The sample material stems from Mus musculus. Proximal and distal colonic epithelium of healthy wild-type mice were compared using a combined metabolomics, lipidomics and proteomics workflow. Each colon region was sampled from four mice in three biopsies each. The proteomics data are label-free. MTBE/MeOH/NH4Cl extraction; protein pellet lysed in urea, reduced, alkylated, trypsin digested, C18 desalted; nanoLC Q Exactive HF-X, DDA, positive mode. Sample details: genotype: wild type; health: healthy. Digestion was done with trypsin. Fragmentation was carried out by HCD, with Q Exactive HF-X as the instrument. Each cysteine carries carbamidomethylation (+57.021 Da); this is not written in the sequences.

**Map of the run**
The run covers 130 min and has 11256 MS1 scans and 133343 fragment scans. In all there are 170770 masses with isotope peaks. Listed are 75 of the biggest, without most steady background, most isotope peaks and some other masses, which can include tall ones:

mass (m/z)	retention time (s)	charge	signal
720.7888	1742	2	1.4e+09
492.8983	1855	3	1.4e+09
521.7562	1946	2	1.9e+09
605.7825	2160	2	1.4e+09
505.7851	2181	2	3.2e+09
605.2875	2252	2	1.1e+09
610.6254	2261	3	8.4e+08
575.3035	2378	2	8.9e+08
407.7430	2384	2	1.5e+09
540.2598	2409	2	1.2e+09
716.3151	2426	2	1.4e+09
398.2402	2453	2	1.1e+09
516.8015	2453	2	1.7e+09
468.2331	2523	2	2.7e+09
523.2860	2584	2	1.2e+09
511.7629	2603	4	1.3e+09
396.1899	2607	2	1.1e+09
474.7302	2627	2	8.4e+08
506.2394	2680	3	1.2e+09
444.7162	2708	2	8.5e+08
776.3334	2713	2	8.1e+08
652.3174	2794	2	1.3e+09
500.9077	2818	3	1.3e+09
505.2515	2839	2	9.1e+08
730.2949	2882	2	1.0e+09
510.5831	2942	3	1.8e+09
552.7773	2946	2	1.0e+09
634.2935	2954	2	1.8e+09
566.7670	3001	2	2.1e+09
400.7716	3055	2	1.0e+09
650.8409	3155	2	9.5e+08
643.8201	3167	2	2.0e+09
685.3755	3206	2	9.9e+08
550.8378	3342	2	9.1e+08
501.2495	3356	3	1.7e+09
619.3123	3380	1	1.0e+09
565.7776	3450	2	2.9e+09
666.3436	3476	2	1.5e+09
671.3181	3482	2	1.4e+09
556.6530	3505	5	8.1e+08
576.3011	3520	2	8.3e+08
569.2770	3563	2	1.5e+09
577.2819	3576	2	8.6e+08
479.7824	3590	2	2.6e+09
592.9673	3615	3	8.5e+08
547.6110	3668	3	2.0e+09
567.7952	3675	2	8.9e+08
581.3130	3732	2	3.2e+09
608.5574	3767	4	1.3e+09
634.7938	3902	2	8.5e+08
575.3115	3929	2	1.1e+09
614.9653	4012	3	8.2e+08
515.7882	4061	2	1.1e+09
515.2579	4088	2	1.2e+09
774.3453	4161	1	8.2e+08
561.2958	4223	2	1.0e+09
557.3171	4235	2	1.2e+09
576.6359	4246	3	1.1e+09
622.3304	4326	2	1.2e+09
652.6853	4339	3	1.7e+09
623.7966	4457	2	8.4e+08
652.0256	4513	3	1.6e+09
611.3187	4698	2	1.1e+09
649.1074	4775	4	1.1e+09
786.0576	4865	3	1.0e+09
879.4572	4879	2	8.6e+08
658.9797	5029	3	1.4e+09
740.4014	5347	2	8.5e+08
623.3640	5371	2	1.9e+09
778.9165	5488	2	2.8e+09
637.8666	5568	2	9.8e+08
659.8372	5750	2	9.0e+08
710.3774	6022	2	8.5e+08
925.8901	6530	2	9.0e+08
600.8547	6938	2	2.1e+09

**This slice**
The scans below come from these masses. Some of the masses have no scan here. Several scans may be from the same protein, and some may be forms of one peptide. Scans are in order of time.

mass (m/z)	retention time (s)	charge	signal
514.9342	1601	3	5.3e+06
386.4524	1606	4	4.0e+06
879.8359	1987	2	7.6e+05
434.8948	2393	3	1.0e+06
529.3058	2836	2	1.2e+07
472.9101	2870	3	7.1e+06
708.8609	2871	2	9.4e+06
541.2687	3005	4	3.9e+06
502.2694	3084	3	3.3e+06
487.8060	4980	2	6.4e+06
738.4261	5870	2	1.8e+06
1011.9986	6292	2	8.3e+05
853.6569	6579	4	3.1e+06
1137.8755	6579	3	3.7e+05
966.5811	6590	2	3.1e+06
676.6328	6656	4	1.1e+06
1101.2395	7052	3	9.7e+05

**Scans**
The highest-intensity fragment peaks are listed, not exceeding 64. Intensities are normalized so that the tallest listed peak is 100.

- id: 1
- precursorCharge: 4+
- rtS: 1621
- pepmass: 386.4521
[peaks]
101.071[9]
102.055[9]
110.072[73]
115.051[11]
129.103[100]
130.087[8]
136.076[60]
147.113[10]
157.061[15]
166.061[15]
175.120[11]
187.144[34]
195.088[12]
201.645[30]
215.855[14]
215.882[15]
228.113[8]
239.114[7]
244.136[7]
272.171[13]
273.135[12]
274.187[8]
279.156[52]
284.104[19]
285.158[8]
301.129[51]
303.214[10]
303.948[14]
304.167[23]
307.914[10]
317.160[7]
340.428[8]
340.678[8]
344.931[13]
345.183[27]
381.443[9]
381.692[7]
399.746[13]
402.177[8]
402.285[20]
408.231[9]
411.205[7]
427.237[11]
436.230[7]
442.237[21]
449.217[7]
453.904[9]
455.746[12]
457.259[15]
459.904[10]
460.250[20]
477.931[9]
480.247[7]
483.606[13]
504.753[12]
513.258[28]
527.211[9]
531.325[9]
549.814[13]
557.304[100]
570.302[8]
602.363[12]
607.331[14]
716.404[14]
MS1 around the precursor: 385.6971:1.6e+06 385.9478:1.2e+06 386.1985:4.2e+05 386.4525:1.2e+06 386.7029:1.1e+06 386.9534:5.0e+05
Peaks accounted for: y1+ at 175.120, y2+ at 272.171, y4+ at 460.250, y5+ at 557.304, y5++ at 279.156, y7++ at 399.746, y8++ at 457.259, y10++ at 549.814, y11++ at 607.331, y11++++ at 304.167, y4-H2O+ at 442.237, immonium Q at 101.071
Leading candidate: SNQN[Deamidated]GKDLKPSTPR, good, 95%

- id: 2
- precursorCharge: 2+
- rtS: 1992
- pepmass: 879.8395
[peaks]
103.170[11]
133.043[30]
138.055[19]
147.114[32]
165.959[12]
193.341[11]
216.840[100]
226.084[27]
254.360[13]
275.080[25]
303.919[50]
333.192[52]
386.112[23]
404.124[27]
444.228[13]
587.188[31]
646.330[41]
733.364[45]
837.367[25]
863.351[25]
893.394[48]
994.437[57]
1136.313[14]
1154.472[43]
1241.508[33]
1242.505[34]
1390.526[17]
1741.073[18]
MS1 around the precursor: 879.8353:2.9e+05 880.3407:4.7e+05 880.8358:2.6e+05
Peaks accounted for: y1+ at 147.114, y2+ at 333.192, y5+ at 646.330, y6+ at 733.364, y7+ at 893.394, y8+ at 994.437, y9+ at 1154.472, y10+ at 1241.508, b3+ at 404.124, y3-NH3+ at 444.228, b2-H2O+ at 226.084, b3-H2O+ at 386.112, b5-H2O+ at 587.188, int NC at 275.080, immonium C(cam) at 133.043, y10+ isotope at 1242.505
Leading candidate: ENCNSCTCSGQQWK, firm, 99%

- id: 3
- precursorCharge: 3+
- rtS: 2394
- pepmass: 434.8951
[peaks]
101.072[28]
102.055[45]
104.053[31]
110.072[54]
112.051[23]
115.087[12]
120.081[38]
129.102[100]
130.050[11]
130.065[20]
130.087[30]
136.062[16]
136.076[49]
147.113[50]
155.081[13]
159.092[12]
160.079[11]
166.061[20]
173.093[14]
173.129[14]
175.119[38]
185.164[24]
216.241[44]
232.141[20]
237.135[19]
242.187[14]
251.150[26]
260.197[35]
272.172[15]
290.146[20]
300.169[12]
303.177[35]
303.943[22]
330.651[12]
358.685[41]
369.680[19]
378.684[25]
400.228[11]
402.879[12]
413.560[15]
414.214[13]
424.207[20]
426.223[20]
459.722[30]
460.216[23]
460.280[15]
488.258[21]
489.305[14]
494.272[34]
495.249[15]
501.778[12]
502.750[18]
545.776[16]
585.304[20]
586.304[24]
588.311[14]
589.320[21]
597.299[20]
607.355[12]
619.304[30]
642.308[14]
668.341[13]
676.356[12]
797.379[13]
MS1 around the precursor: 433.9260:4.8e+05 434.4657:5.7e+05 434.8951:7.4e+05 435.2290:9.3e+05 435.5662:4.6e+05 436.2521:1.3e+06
Peaks accounted for: y1+ at 147.113, y2+ at 260.197, y4+ at 460.280, y5+ at 589.320, y6+ at 676.356, y1-H2O+ at 129.102, y1-NH3+ at 130.087, y2-H2O+ at 242.187, a2+ at 185.164, immonium E at 102.055, immonium H at 110.072, immonium Y at 136.076
Leading candidate: IVHNYSEAEIK, good, 90%

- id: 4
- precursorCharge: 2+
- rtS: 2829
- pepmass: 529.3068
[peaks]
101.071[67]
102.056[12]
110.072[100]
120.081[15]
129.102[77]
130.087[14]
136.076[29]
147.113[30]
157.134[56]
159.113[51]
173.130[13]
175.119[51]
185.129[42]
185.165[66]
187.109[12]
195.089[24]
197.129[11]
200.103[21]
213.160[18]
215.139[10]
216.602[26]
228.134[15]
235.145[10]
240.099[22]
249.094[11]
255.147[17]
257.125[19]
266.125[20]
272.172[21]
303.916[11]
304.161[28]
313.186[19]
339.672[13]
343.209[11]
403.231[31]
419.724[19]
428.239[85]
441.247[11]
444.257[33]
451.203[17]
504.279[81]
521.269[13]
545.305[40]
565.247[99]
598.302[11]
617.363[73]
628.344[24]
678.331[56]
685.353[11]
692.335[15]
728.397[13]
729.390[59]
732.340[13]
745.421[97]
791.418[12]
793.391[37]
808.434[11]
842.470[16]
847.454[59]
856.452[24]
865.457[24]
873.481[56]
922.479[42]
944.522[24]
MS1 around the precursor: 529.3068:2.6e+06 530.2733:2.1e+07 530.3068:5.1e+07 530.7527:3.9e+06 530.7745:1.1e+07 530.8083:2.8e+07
Peaks accounted for: y1+ at 175.119, y2+ at 304.161, y3+ at 403.231, y4+ at 504.279, y5+ at 617.363, y6+ at 745.421, y7+ at 873.481, y8+ at 944.522, b2+ at 185.129, b3+ at 313.186, b4+ at 441.247, y6-NH3+ at 728.397, y7-NH3+ at 856.452, y7-H2O++ at 428.239, a2+ at 157.134, immonium Q at 101.071, immonium E at 102.056
Leading candidate: LAQQLTVER, firm, 99%
Looks chimeric with: HQGQNLLTM[Oxidation]TTAPR (3+), giving b2+ at 266.125, y2+ at 272.172, y3+ at 343.209, y4+ at 444.257, b4+ at 451.203, y5+ at 545.305, b5+ at 565.247, b6+ at 678.331, b7+ at 791.418, y7+ at 793.391

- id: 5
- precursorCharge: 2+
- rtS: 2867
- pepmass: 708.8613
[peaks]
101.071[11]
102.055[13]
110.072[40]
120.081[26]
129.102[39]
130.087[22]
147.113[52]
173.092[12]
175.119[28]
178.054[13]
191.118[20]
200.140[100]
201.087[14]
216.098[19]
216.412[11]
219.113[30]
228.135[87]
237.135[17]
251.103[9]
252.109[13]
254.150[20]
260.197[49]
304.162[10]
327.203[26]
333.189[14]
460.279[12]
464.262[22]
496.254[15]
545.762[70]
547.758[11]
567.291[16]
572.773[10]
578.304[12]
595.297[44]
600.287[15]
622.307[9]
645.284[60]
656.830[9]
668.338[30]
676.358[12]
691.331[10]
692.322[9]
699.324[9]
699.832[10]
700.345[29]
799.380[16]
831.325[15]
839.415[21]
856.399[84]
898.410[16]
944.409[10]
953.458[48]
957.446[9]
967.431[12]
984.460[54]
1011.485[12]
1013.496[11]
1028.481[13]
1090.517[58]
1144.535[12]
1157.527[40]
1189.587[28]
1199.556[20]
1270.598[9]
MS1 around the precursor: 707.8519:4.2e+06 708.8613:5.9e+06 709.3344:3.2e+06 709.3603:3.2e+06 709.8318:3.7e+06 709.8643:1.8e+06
Compared with scan 3, this peptide measures about 114.04 Da heavier. Recurring here: that scan's y1+, y2+, y4+ and y6+.
Peaks accounted for: y1+ at 147.113, y2+ at 260.197, y4+ at 460.279, y6+ at 676.358, y7+ at 839.415, y8+ at 953.458, y9+ at 1090.517, y9++ at 545.762, y10+ at 1189.587, y10++ at 595.297, b2+ at 228.135, b3+ at 327.203, b4+ at 464.262, b5+ at 578.304, b8+ at 957.446, b9+ at 1028.481, b10+ at 1157.527, b11+ at 1270.598, y1-H2O+ at 129.102, y1-NH3+ at 130.087, a2+ at 200.140, p-NH3++ at 700.345, int EA-CO at 173.092, int EA at 201.087, int VH at 237.135, int YS at 251.103, int HN at 252.109, immonium E at 102.055, immonium H at 110.072
Leading candidate: NIVHNYSEAEIK, firm, 99%
Looks chimeric with: FASQQGMTAYGTR (2+), giving y1+ at 175.119, b2+ at 219.113, y3+ at 333.189, y4+ at 496.254, y5+ at 567.291, y6+ at 668.338, y7+ at 799.380, y8+ at 856.399, y9+ at 984.460, y11+ at 1199.556

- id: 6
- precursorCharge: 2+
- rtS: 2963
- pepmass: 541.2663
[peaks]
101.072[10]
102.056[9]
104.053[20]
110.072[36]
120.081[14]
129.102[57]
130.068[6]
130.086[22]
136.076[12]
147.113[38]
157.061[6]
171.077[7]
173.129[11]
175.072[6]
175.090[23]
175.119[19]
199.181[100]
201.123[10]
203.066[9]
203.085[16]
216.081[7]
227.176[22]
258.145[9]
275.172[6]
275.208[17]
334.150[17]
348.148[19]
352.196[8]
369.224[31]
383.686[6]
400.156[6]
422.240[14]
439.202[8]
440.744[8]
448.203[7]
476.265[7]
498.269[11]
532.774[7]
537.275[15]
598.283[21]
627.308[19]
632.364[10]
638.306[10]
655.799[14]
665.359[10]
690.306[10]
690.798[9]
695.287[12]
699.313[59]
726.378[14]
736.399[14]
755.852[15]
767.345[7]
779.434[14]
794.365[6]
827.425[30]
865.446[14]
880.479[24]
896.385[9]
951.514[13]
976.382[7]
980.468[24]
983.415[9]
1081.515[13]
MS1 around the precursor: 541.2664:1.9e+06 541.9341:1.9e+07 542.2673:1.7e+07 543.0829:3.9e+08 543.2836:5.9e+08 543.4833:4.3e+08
Peaks accounted for: y1+ at 147.113, y2+ at 275.172, y3+ at 422.240, y5+ at 665.359, y6+ at 736.399, y7+ at 865.446, y8+ at 980.468, y1-H2O+ at 129.102, y1-NH3+ at 130.086, y2-NH3+ at 258.145, p+ at 1081.515, immonium Q at 101.072, immonium E at 102.056, immonium F at 120.081
Leading candidate: TDEAKDFQK, good, 90%

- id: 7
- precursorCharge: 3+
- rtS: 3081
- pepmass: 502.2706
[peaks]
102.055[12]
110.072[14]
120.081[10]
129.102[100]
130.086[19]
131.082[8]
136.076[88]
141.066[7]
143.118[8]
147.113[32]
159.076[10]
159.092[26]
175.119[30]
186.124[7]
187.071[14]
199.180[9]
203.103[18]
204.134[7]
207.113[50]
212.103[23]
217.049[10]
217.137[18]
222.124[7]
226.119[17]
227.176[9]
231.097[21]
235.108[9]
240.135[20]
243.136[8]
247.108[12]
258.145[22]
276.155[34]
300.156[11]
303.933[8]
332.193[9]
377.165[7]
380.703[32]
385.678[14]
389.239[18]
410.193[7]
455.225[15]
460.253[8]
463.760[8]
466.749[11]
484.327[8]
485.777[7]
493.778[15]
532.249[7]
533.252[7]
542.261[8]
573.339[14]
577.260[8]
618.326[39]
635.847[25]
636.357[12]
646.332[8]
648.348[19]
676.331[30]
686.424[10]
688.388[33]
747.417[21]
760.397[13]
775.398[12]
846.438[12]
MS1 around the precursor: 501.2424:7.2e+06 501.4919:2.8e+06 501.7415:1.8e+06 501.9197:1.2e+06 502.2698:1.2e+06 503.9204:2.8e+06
Peaks accounted for: y1+ at 147.113, y2++ at 131.082, y3+ at 332.193, y4+ at 460.253, y5+ at 573.339, y6+ at 686.424, y8++ at 485.777, y11++ at 635.847, b2+ at 235.108, b7++ at 410.193, y1-H2O+ at 129.102, y1-NH3+ at 130.086, a2+ at 207.113, immonium H at 110.072, immonium F at 120.081, immonium Y at 136.076
Leading candidate: AYGKDFHLIQANK, firm, 99%

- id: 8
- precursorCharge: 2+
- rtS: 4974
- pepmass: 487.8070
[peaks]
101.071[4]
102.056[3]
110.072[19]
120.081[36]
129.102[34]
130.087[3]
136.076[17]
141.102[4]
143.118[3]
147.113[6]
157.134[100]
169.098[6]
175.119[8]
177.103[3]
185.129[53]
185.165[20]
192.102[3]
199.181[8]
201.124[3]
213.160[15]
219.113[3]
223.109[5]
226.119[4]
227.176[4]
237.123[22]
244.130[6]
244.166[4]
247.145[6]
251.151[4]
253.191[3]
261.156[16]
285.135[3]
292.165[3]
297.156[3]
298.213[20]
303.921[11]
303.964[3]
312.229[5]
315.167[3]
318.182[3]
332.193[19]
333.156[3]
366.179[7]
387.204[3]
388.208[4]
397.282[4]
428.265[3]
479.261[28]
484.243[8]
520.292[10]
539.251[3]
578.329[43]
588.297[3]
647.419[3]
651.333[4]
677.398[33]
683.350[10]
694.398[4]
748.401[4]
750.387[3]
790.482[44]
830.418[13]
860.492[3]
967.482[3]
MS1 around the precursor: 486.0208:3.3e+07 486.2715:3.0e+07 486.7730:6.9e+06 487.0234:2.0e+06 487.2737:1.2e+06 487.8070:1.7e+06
Peaks accounted for: y1+ at 147.113, y2+ at 261.156, y3+ at 332.193, y4+ at 479.261, y5+ at 578.329, y6+ at 677.398, y7+ at 790.482, b2+ at 185.129, b3+ at 298.213, b4+ at 397.282, y1-H2O+ at 129.102, y1-NH3+ at 130.087, y2-NH3+ at 244.130, y3-NH3+ at 315.167, a2+ at 157.134, int LV-CO at 185.165, int IL-CO at 199.181, int LV at 213.160, int FA at 219.113, int IL at 227.176, int VF at 247.145, int LVV at 312.229, int VFA at 318.182, int FAN at 333.156, immonium F at 120.081
Leading candidate: AILVVFANK, firm, 99%

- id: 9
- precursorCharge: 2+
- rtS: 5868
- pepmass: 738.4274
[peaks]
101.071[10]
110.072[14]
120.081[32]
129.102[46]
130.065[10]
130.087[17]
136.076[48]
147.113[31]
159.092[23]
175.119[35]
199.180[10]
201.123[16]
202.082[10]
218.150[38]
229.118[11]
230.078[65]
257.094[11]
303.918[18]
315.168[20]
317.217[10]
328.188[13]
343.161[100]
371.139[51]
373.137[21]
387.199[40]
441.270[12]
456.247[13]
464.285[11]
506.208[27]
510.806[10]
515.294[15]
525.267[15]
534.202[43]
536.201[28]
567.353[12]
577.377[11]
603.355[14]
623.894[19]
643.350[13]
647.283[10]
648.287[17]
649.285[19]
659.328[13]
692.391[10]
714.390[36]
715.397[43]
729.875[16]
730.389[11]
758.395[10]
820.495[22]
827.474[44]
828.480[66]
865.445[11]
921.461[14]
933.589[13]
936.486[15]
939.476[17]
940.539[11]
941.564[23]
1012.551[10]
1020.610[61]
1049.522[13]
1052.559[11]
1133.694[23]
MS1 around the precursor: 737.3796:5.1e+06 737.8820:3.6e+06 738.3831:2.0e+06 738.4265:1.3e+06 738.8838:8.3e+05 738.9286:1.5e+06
Peaks accounted for: y1+ at 147.113, y2+ at 218.150, y3+ at 317.217, y4+ at 464.285, y5+ at 577.377, y6+ at 692.391, y7+ at 820.495, y8+ at 933.589, y9+ at 1020.610, y9++ at 510.806, y10+ at 1133.694, y10++ at 567.353, y11++ at 623.894, b2+ at 230.078, b3+ at 343.161, b4+ at 456.247, y1-H2O+ at 129.102, y1-NH3+ at 130.087, y2-NH3+ at 201.123, b5-H2O+ at 525.267, a2+ at 202.082, a3+ at 315.168, immonium F at 120.081
Leading candidate: NDLISIKDIFVAK, firm, 99%

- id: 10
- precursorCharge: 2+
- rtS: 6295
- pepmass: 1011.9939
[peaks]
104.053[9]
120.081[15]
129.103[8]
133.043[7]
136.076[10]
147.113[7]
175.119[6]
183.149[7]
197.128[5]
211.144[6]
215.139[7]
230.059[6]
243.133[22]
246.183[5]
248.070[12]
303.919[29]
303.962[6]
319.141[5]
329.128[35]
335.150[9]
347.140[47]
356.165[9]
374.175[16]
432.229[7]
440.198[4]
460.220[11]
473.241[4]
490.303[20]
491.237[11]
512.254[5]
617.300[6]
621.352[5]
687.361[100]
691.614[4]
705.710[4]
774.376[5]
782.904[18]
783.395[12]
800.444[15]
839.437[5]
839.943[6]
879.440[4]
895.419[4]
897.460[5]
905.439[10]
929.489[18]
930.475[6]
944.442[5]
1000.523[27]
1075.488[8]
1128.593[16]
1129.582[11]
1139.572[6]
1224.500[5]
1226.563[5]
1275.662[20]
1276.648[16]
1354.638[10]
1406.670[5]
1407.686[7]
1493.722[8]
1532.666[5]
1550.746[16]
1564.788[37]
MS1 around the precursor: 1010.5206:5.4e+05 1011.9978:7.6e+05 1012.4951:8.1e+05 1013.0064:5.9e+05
Peaks accounted for: y1+ at 175.119, y2+ at 335.150, y4+ at 491.237, y6+ at 687.361, y7+ at 800.444, y8+ at 929.489, y9+ at 1000.523, y10+ at 1128.593, y11+ at 1275.662, y12+ at 1406.670, y13+ at 1493.722, y14+ at 1550.746, b2+ at 243.133, b3+ at 374.175, b4+ at 473.241, b6+ at 617.300, b8+ at 895.419, b3-H2O+ at 356.165, b5-H2O+ at 512.254, a2+ at 215.139, int IP-CO at 183.149, int PV at 197.128, int IP at 211.144, immonium M at 104.053, immonium F at 120.081, immonium C(cam) at 133.043
Leading candidate: EIMVGSMFQAEIPVGVCR, firm, 99%
Looks chimeric with: CSVLPLSQNQEFMPFVK (2+), giving y1+ at 147.113, y2+ at 246.183, b2+ at 248.070, b3+ at 347.140, b4+ at 460.220, y4+ at 490.303, y7+ at 897.460, y11+ at 1354.638, y13+ at 1564.788

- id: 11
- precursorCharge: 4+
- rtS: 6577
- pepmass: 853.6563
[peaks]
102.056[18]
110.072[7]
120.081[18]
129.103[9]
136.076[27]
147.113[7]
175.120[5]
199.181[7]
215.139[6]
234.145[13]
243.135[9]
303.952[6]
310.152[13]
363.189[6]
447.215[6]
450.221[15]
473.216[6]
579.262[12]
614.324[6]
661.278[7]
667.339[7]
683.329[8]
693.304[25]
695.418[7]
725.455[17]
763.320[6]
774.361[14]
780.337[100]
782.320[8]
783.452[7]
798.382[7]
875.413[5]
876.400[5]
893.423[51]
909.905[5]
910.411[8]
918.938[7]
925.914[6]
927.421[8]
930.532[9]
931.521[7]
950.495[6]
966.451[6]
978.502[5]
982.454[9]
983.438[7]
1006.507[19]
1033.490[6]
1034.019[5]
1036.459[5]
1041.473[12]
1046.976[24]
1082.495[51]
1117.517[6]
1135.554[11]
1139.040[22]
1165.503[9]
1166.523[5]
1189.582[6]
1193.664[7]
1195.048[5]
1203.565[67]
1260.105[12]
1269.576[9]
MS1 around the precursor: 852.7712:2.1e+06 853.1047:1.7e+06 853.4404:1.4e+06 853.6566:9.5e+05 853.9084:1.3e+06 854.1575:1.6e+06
Peaks accounted for: y1+ at 147.113, y2+ at 234.145, y3+ at 363.189, y4+ at 450.221, y5+ at 579.262, y6+ at 693.304, y7+ at 780.337, y8+ at 893.423, y8++ at 447.215, y9+ at 1006.507, y10+ at 1135.554, y18++ at 978.502, b3+ at 310.152, b4+ at 473.216, b6+ at 661.278, b7+ at 774.361, b9+ at 1036.459, b10+ at 1165.503, b16++ at 925.914, b17++ at 982.454, b18++ at 1046.976, b19++ at 1082.495, b20++ at 1139.040, b21++ at 1203.565, b22++ at 1260.105, y1-H2O+ at 129.103, y8-H2O+ at 875.413, y8-NH3+ at 876.400, y19-NH3++ at 1034.019, b21-NH3++ at 1195.048, int LE-CO at 215.139, int LE at 243.135, immonium E at 102.056, immonium H at 110.072, immonium F at 120.081, immonium Y at 136.076
Leading candidate: TAHYGMLFDEYQGLSHLEALEILSNESESK, firm, 99%

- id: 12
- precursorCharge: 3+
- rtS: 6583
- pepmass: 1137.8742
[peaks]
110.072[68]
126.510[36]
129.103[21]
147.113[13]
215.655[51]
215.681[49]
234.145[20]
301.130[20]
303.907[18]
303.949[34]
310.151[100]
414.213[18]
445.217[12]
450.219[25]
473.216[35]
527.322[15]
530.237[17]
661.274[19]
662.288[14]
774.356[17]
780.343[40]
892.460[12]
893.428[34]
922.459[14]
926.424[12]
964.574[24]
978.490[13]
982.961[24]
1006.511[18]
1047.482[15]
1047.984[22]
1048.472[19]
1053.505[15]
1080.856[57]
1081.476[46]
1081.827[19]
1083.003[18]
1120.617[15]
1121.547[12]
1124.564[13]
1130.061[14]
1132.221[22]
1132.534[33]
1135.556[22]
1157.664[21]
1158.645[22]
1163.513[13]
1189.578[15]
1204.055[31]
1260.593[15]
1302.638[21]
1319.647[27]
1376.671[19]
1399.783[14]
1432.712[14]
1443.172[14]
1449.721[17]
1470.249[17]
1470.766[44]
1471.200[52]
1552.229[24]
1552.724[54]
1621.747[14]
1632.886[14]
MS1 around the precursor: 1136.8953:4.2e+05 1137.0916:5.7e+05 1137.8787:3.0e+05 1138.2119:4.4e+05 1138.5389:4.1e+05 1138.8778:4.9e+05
Same neutral mass as scan 11, in a different charge state and at about the same time. Shared peaks include scan 11's y1+, y2+, y4+, y7+, y8+, y9+, y10+ and y18++.
Peaks accounted for: y1+ at 147.113, y2+ at 234.145, y4+ at 450.219, y7+ at 780.343, y8+ at 893.428, y9+ at 1006.511, y10+ at 1135.556, y12+ at 1319.647, y18++ at 978.490, b3+ at 310.151, b4+ at 473.216, b5+ at 530.237, b6+ at 661.274, b7+ at 774.356, y1-H2O+ at 129.103, y12-NH3+ at 1302.638, y25-H2O++ at 1432.712, a4+ at 445.217, immonium H at 110.072
Leading candidate: TAHYGMLFDEYQGLSHLEALEILSNESESK, good, 90%

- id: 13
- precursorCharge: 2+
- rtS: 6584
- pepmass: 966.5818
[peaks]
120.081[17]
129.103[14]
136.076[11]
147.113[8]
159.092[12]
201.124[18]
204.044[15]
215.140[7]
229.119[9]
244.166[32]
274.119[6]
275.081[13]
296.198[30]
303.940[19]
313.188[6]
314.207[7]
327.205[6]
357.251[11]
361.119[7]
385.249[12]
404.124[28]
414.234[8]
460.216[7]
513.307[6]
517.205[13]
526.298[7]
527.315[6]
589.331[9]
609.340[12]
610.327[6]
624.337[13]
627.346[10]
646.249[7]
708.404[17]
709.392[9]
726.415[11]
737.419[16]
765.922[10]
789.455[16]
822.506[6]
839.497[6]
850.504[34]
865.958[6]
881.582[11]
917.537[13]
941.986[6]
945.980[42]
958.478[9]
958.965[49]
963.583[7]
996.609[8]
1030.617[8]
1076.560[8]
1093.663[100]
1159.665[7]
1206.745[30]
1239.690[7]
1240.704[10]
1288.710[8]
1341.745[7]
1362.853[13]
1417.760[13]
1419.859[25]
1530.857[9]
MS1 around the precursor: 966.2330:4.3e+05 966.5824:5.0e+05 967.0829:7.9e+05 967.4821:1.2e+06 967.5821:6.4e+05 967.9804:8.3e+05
Peaks accounted for: none made
Leading candidate: unknown

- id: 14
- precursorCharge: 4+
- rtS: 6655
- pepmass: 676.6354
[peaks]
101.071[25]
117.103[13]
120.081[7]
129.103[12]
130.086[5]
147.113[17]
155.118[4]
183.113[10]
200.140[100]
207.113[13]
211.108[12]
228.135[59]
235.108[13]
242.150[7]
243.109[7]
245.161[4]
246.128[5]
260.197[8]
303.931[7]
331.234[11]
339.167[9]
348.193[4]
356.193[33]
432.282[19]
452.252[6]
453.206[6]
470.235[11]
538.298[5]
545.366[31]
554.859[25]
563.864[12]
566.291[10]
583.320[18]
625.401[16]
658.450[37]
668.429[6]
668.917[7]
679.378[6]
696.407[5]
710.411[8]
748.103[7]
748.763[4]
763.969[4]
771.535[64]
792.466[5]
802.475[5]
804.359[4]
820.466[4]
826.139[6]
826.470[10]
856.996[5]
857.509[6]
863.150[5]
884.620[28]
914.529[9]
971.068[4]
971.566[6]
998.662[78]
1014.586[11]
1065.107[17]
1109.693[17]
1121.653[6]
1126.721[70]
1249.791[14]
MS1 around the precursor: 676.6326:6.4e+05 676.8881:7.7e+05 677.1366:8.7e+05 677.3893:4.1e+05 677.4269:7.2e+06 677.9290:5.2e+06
Peaks accounted for: y1+ at 147.113, y2+ at 260.197, y7+ at 802.475, y16++ at 914.529, y17++ at 971.068, y18++ at 1014.586, y19++ at 1065.107, y19+++ at 710.411, y20++ at 1121.653, y20+++ at 748.103, y22+++ at 826.139, b2+ at 228.135, y1-H2O+ at 129.103, y1-NH3+ at 130.086, b2-NH3+ at 211.108, a2+ at 200.140, int SFL at 348.193, immonium Q at 101.071, immonium F at 120.081, y22+++ isotope at 826.470, y17++ isotope at 971.566
Leading candidate: VQSFLTSLDGEKLELLKNDLISIK, good, 90%

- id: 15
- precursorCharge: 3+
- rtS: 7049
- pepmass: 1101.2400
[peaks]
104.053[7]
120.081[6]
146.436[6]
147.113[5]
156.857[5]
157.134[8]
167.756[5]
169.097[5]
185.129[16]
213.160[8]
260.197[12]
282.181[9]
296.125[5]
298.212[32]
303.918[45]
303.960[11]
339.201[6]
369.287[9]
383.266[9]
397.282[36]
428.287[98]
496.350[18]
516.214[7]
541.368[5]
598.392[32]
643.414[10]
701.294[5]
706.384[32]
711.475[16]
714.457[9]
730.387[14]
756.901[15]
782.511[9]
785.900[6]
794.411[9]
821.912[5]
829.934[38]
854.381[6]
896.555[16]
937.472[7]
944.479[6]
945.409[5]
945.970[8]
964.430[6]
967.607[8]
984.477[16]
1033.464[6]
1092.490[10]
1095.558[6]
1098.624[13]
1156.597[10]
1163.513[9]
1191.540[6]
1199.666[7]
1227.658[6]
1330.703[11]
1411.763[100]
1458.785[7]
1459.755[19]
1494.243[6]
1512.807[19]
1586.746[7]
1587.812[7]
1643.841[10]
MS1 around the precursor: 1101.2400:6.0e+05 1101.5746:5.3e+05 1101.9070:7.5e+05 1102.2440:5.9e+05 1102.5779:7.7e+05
Against scan 8, this peptide measures about 2327.10 Da heavier. Recurring here: that scan's b2+, b3+, b4+ and y1+.
Peaks accounted for: y1+ at 147.113, y2+ at 260.197, y4+ at 428.287, y5+ at 541.368, y6+ at 598.392, y7+ at 711.475, y8+ at 782.511, y9+ at 896.555, y10+ at 967.607, y11+ at 1098.624, y12+ at 1227.658, y14+ at 1411.763, y14++ at 706.384, y15+ at 1512.807, y15++ at 756.901, y16+ at 1643.841, b2+ at 185.129, b3+ at 298.212, b4+ at 397.282, b5+ at 496.350, b6+ at 643.414, b7+ at 714.457, b11+ at 1199.666, b12+ at 1330.703, b13+ at 1459.755, b13++ at 730.387, b14+ at 1587.812, b14++ at 794.411, b15++ at 829.934, b17++ at 945.970, y28-NH3++ at 1494.243, b14-NH3++ at 785.900, b17-NH3++ at 937.472, a2+ at 157.134, a4+ at 369.287, p-NH3+++ at 1095.558, int PA at 169.097, int LV at 213.160, int LPA at 282.181, int GLPA at 339.201, int PSEMA at 516.214, immonium M at 104.053, immonium F at 120.081
Leading candidate: AILVVFANKQDMEQAMTPSEMANALGLPALK, firm, 99%

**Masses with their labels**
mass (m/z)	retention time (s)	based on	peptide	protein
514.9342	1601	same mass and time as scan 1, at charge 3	SNQN[Deamidated]GKDLKPSTPR	Npm1
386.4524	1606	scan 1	SNQN[Deamidated]GKDLKPSTPR	Npm1
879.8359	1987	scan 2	ENCNSCTCSGQQWK	Tinag
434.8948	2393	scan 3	IVHNYSEAEIK	Epn1 (or a close relative)
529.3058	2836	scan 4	LAQQLTVER	Fam114a1
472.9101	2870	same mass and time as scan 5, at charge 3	NIVHNYSEAEIK	Epn1 (or a close relative)
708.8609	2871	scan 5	NIVHNYSEAEIK	Epn1 (or a close relative)
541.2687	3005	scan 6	TDEAKDFQK	Tspan8
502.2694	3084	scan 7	AYGKDFHLIQANK	Mier1
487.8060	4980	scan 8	AILVVFANK	Arl1
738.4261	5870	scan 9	NDLISIKDIFVAK	Fam114a1
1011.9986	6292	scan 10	EIMVGSMFQAEIPVGVCR	Mier1
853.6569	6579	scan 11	TAHYGMLFDEYQGLSHLEALEILSNESESK	Fam114a1
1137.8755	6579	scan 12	TAHYGMLFDEYQGLSHLEALEILSNESESK	Fam114a1
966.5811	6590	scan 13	unknown	-
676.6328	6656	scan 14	VQSFLTSLDGEKLELLKNDLISIK	Fam114a1
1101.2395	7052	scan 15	AILVVFANKQDMEQAMTPSEMANALGLPALK	Arl1

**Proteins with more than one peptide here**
- Scans 3 and 5: 2 peptides of Epsin-1 (Epn1, Q80VP1). These scans cover residues 12-23 of its 575 residues. Each could also come from a close relative.
- Scans 4, 9, 11, 12 and 14: 4 peptides of Protein Noxp20 (Fam114a1, Q9D281). These scans cover residues 278-346 of its 569 residues.
- Scans 7 and 10: 2 peptides of Mesoderm induction early response protein 1 (Mier1, Q5UAK0). These scans cover residues 180-197 and 301-313 of its 511 residues.
- Scans 8 and 15: 2 peptides of ADP-ribosylation factor-like protein 1 (Arl1, P61211). These scans cover residues 119-149 of its 181 residues.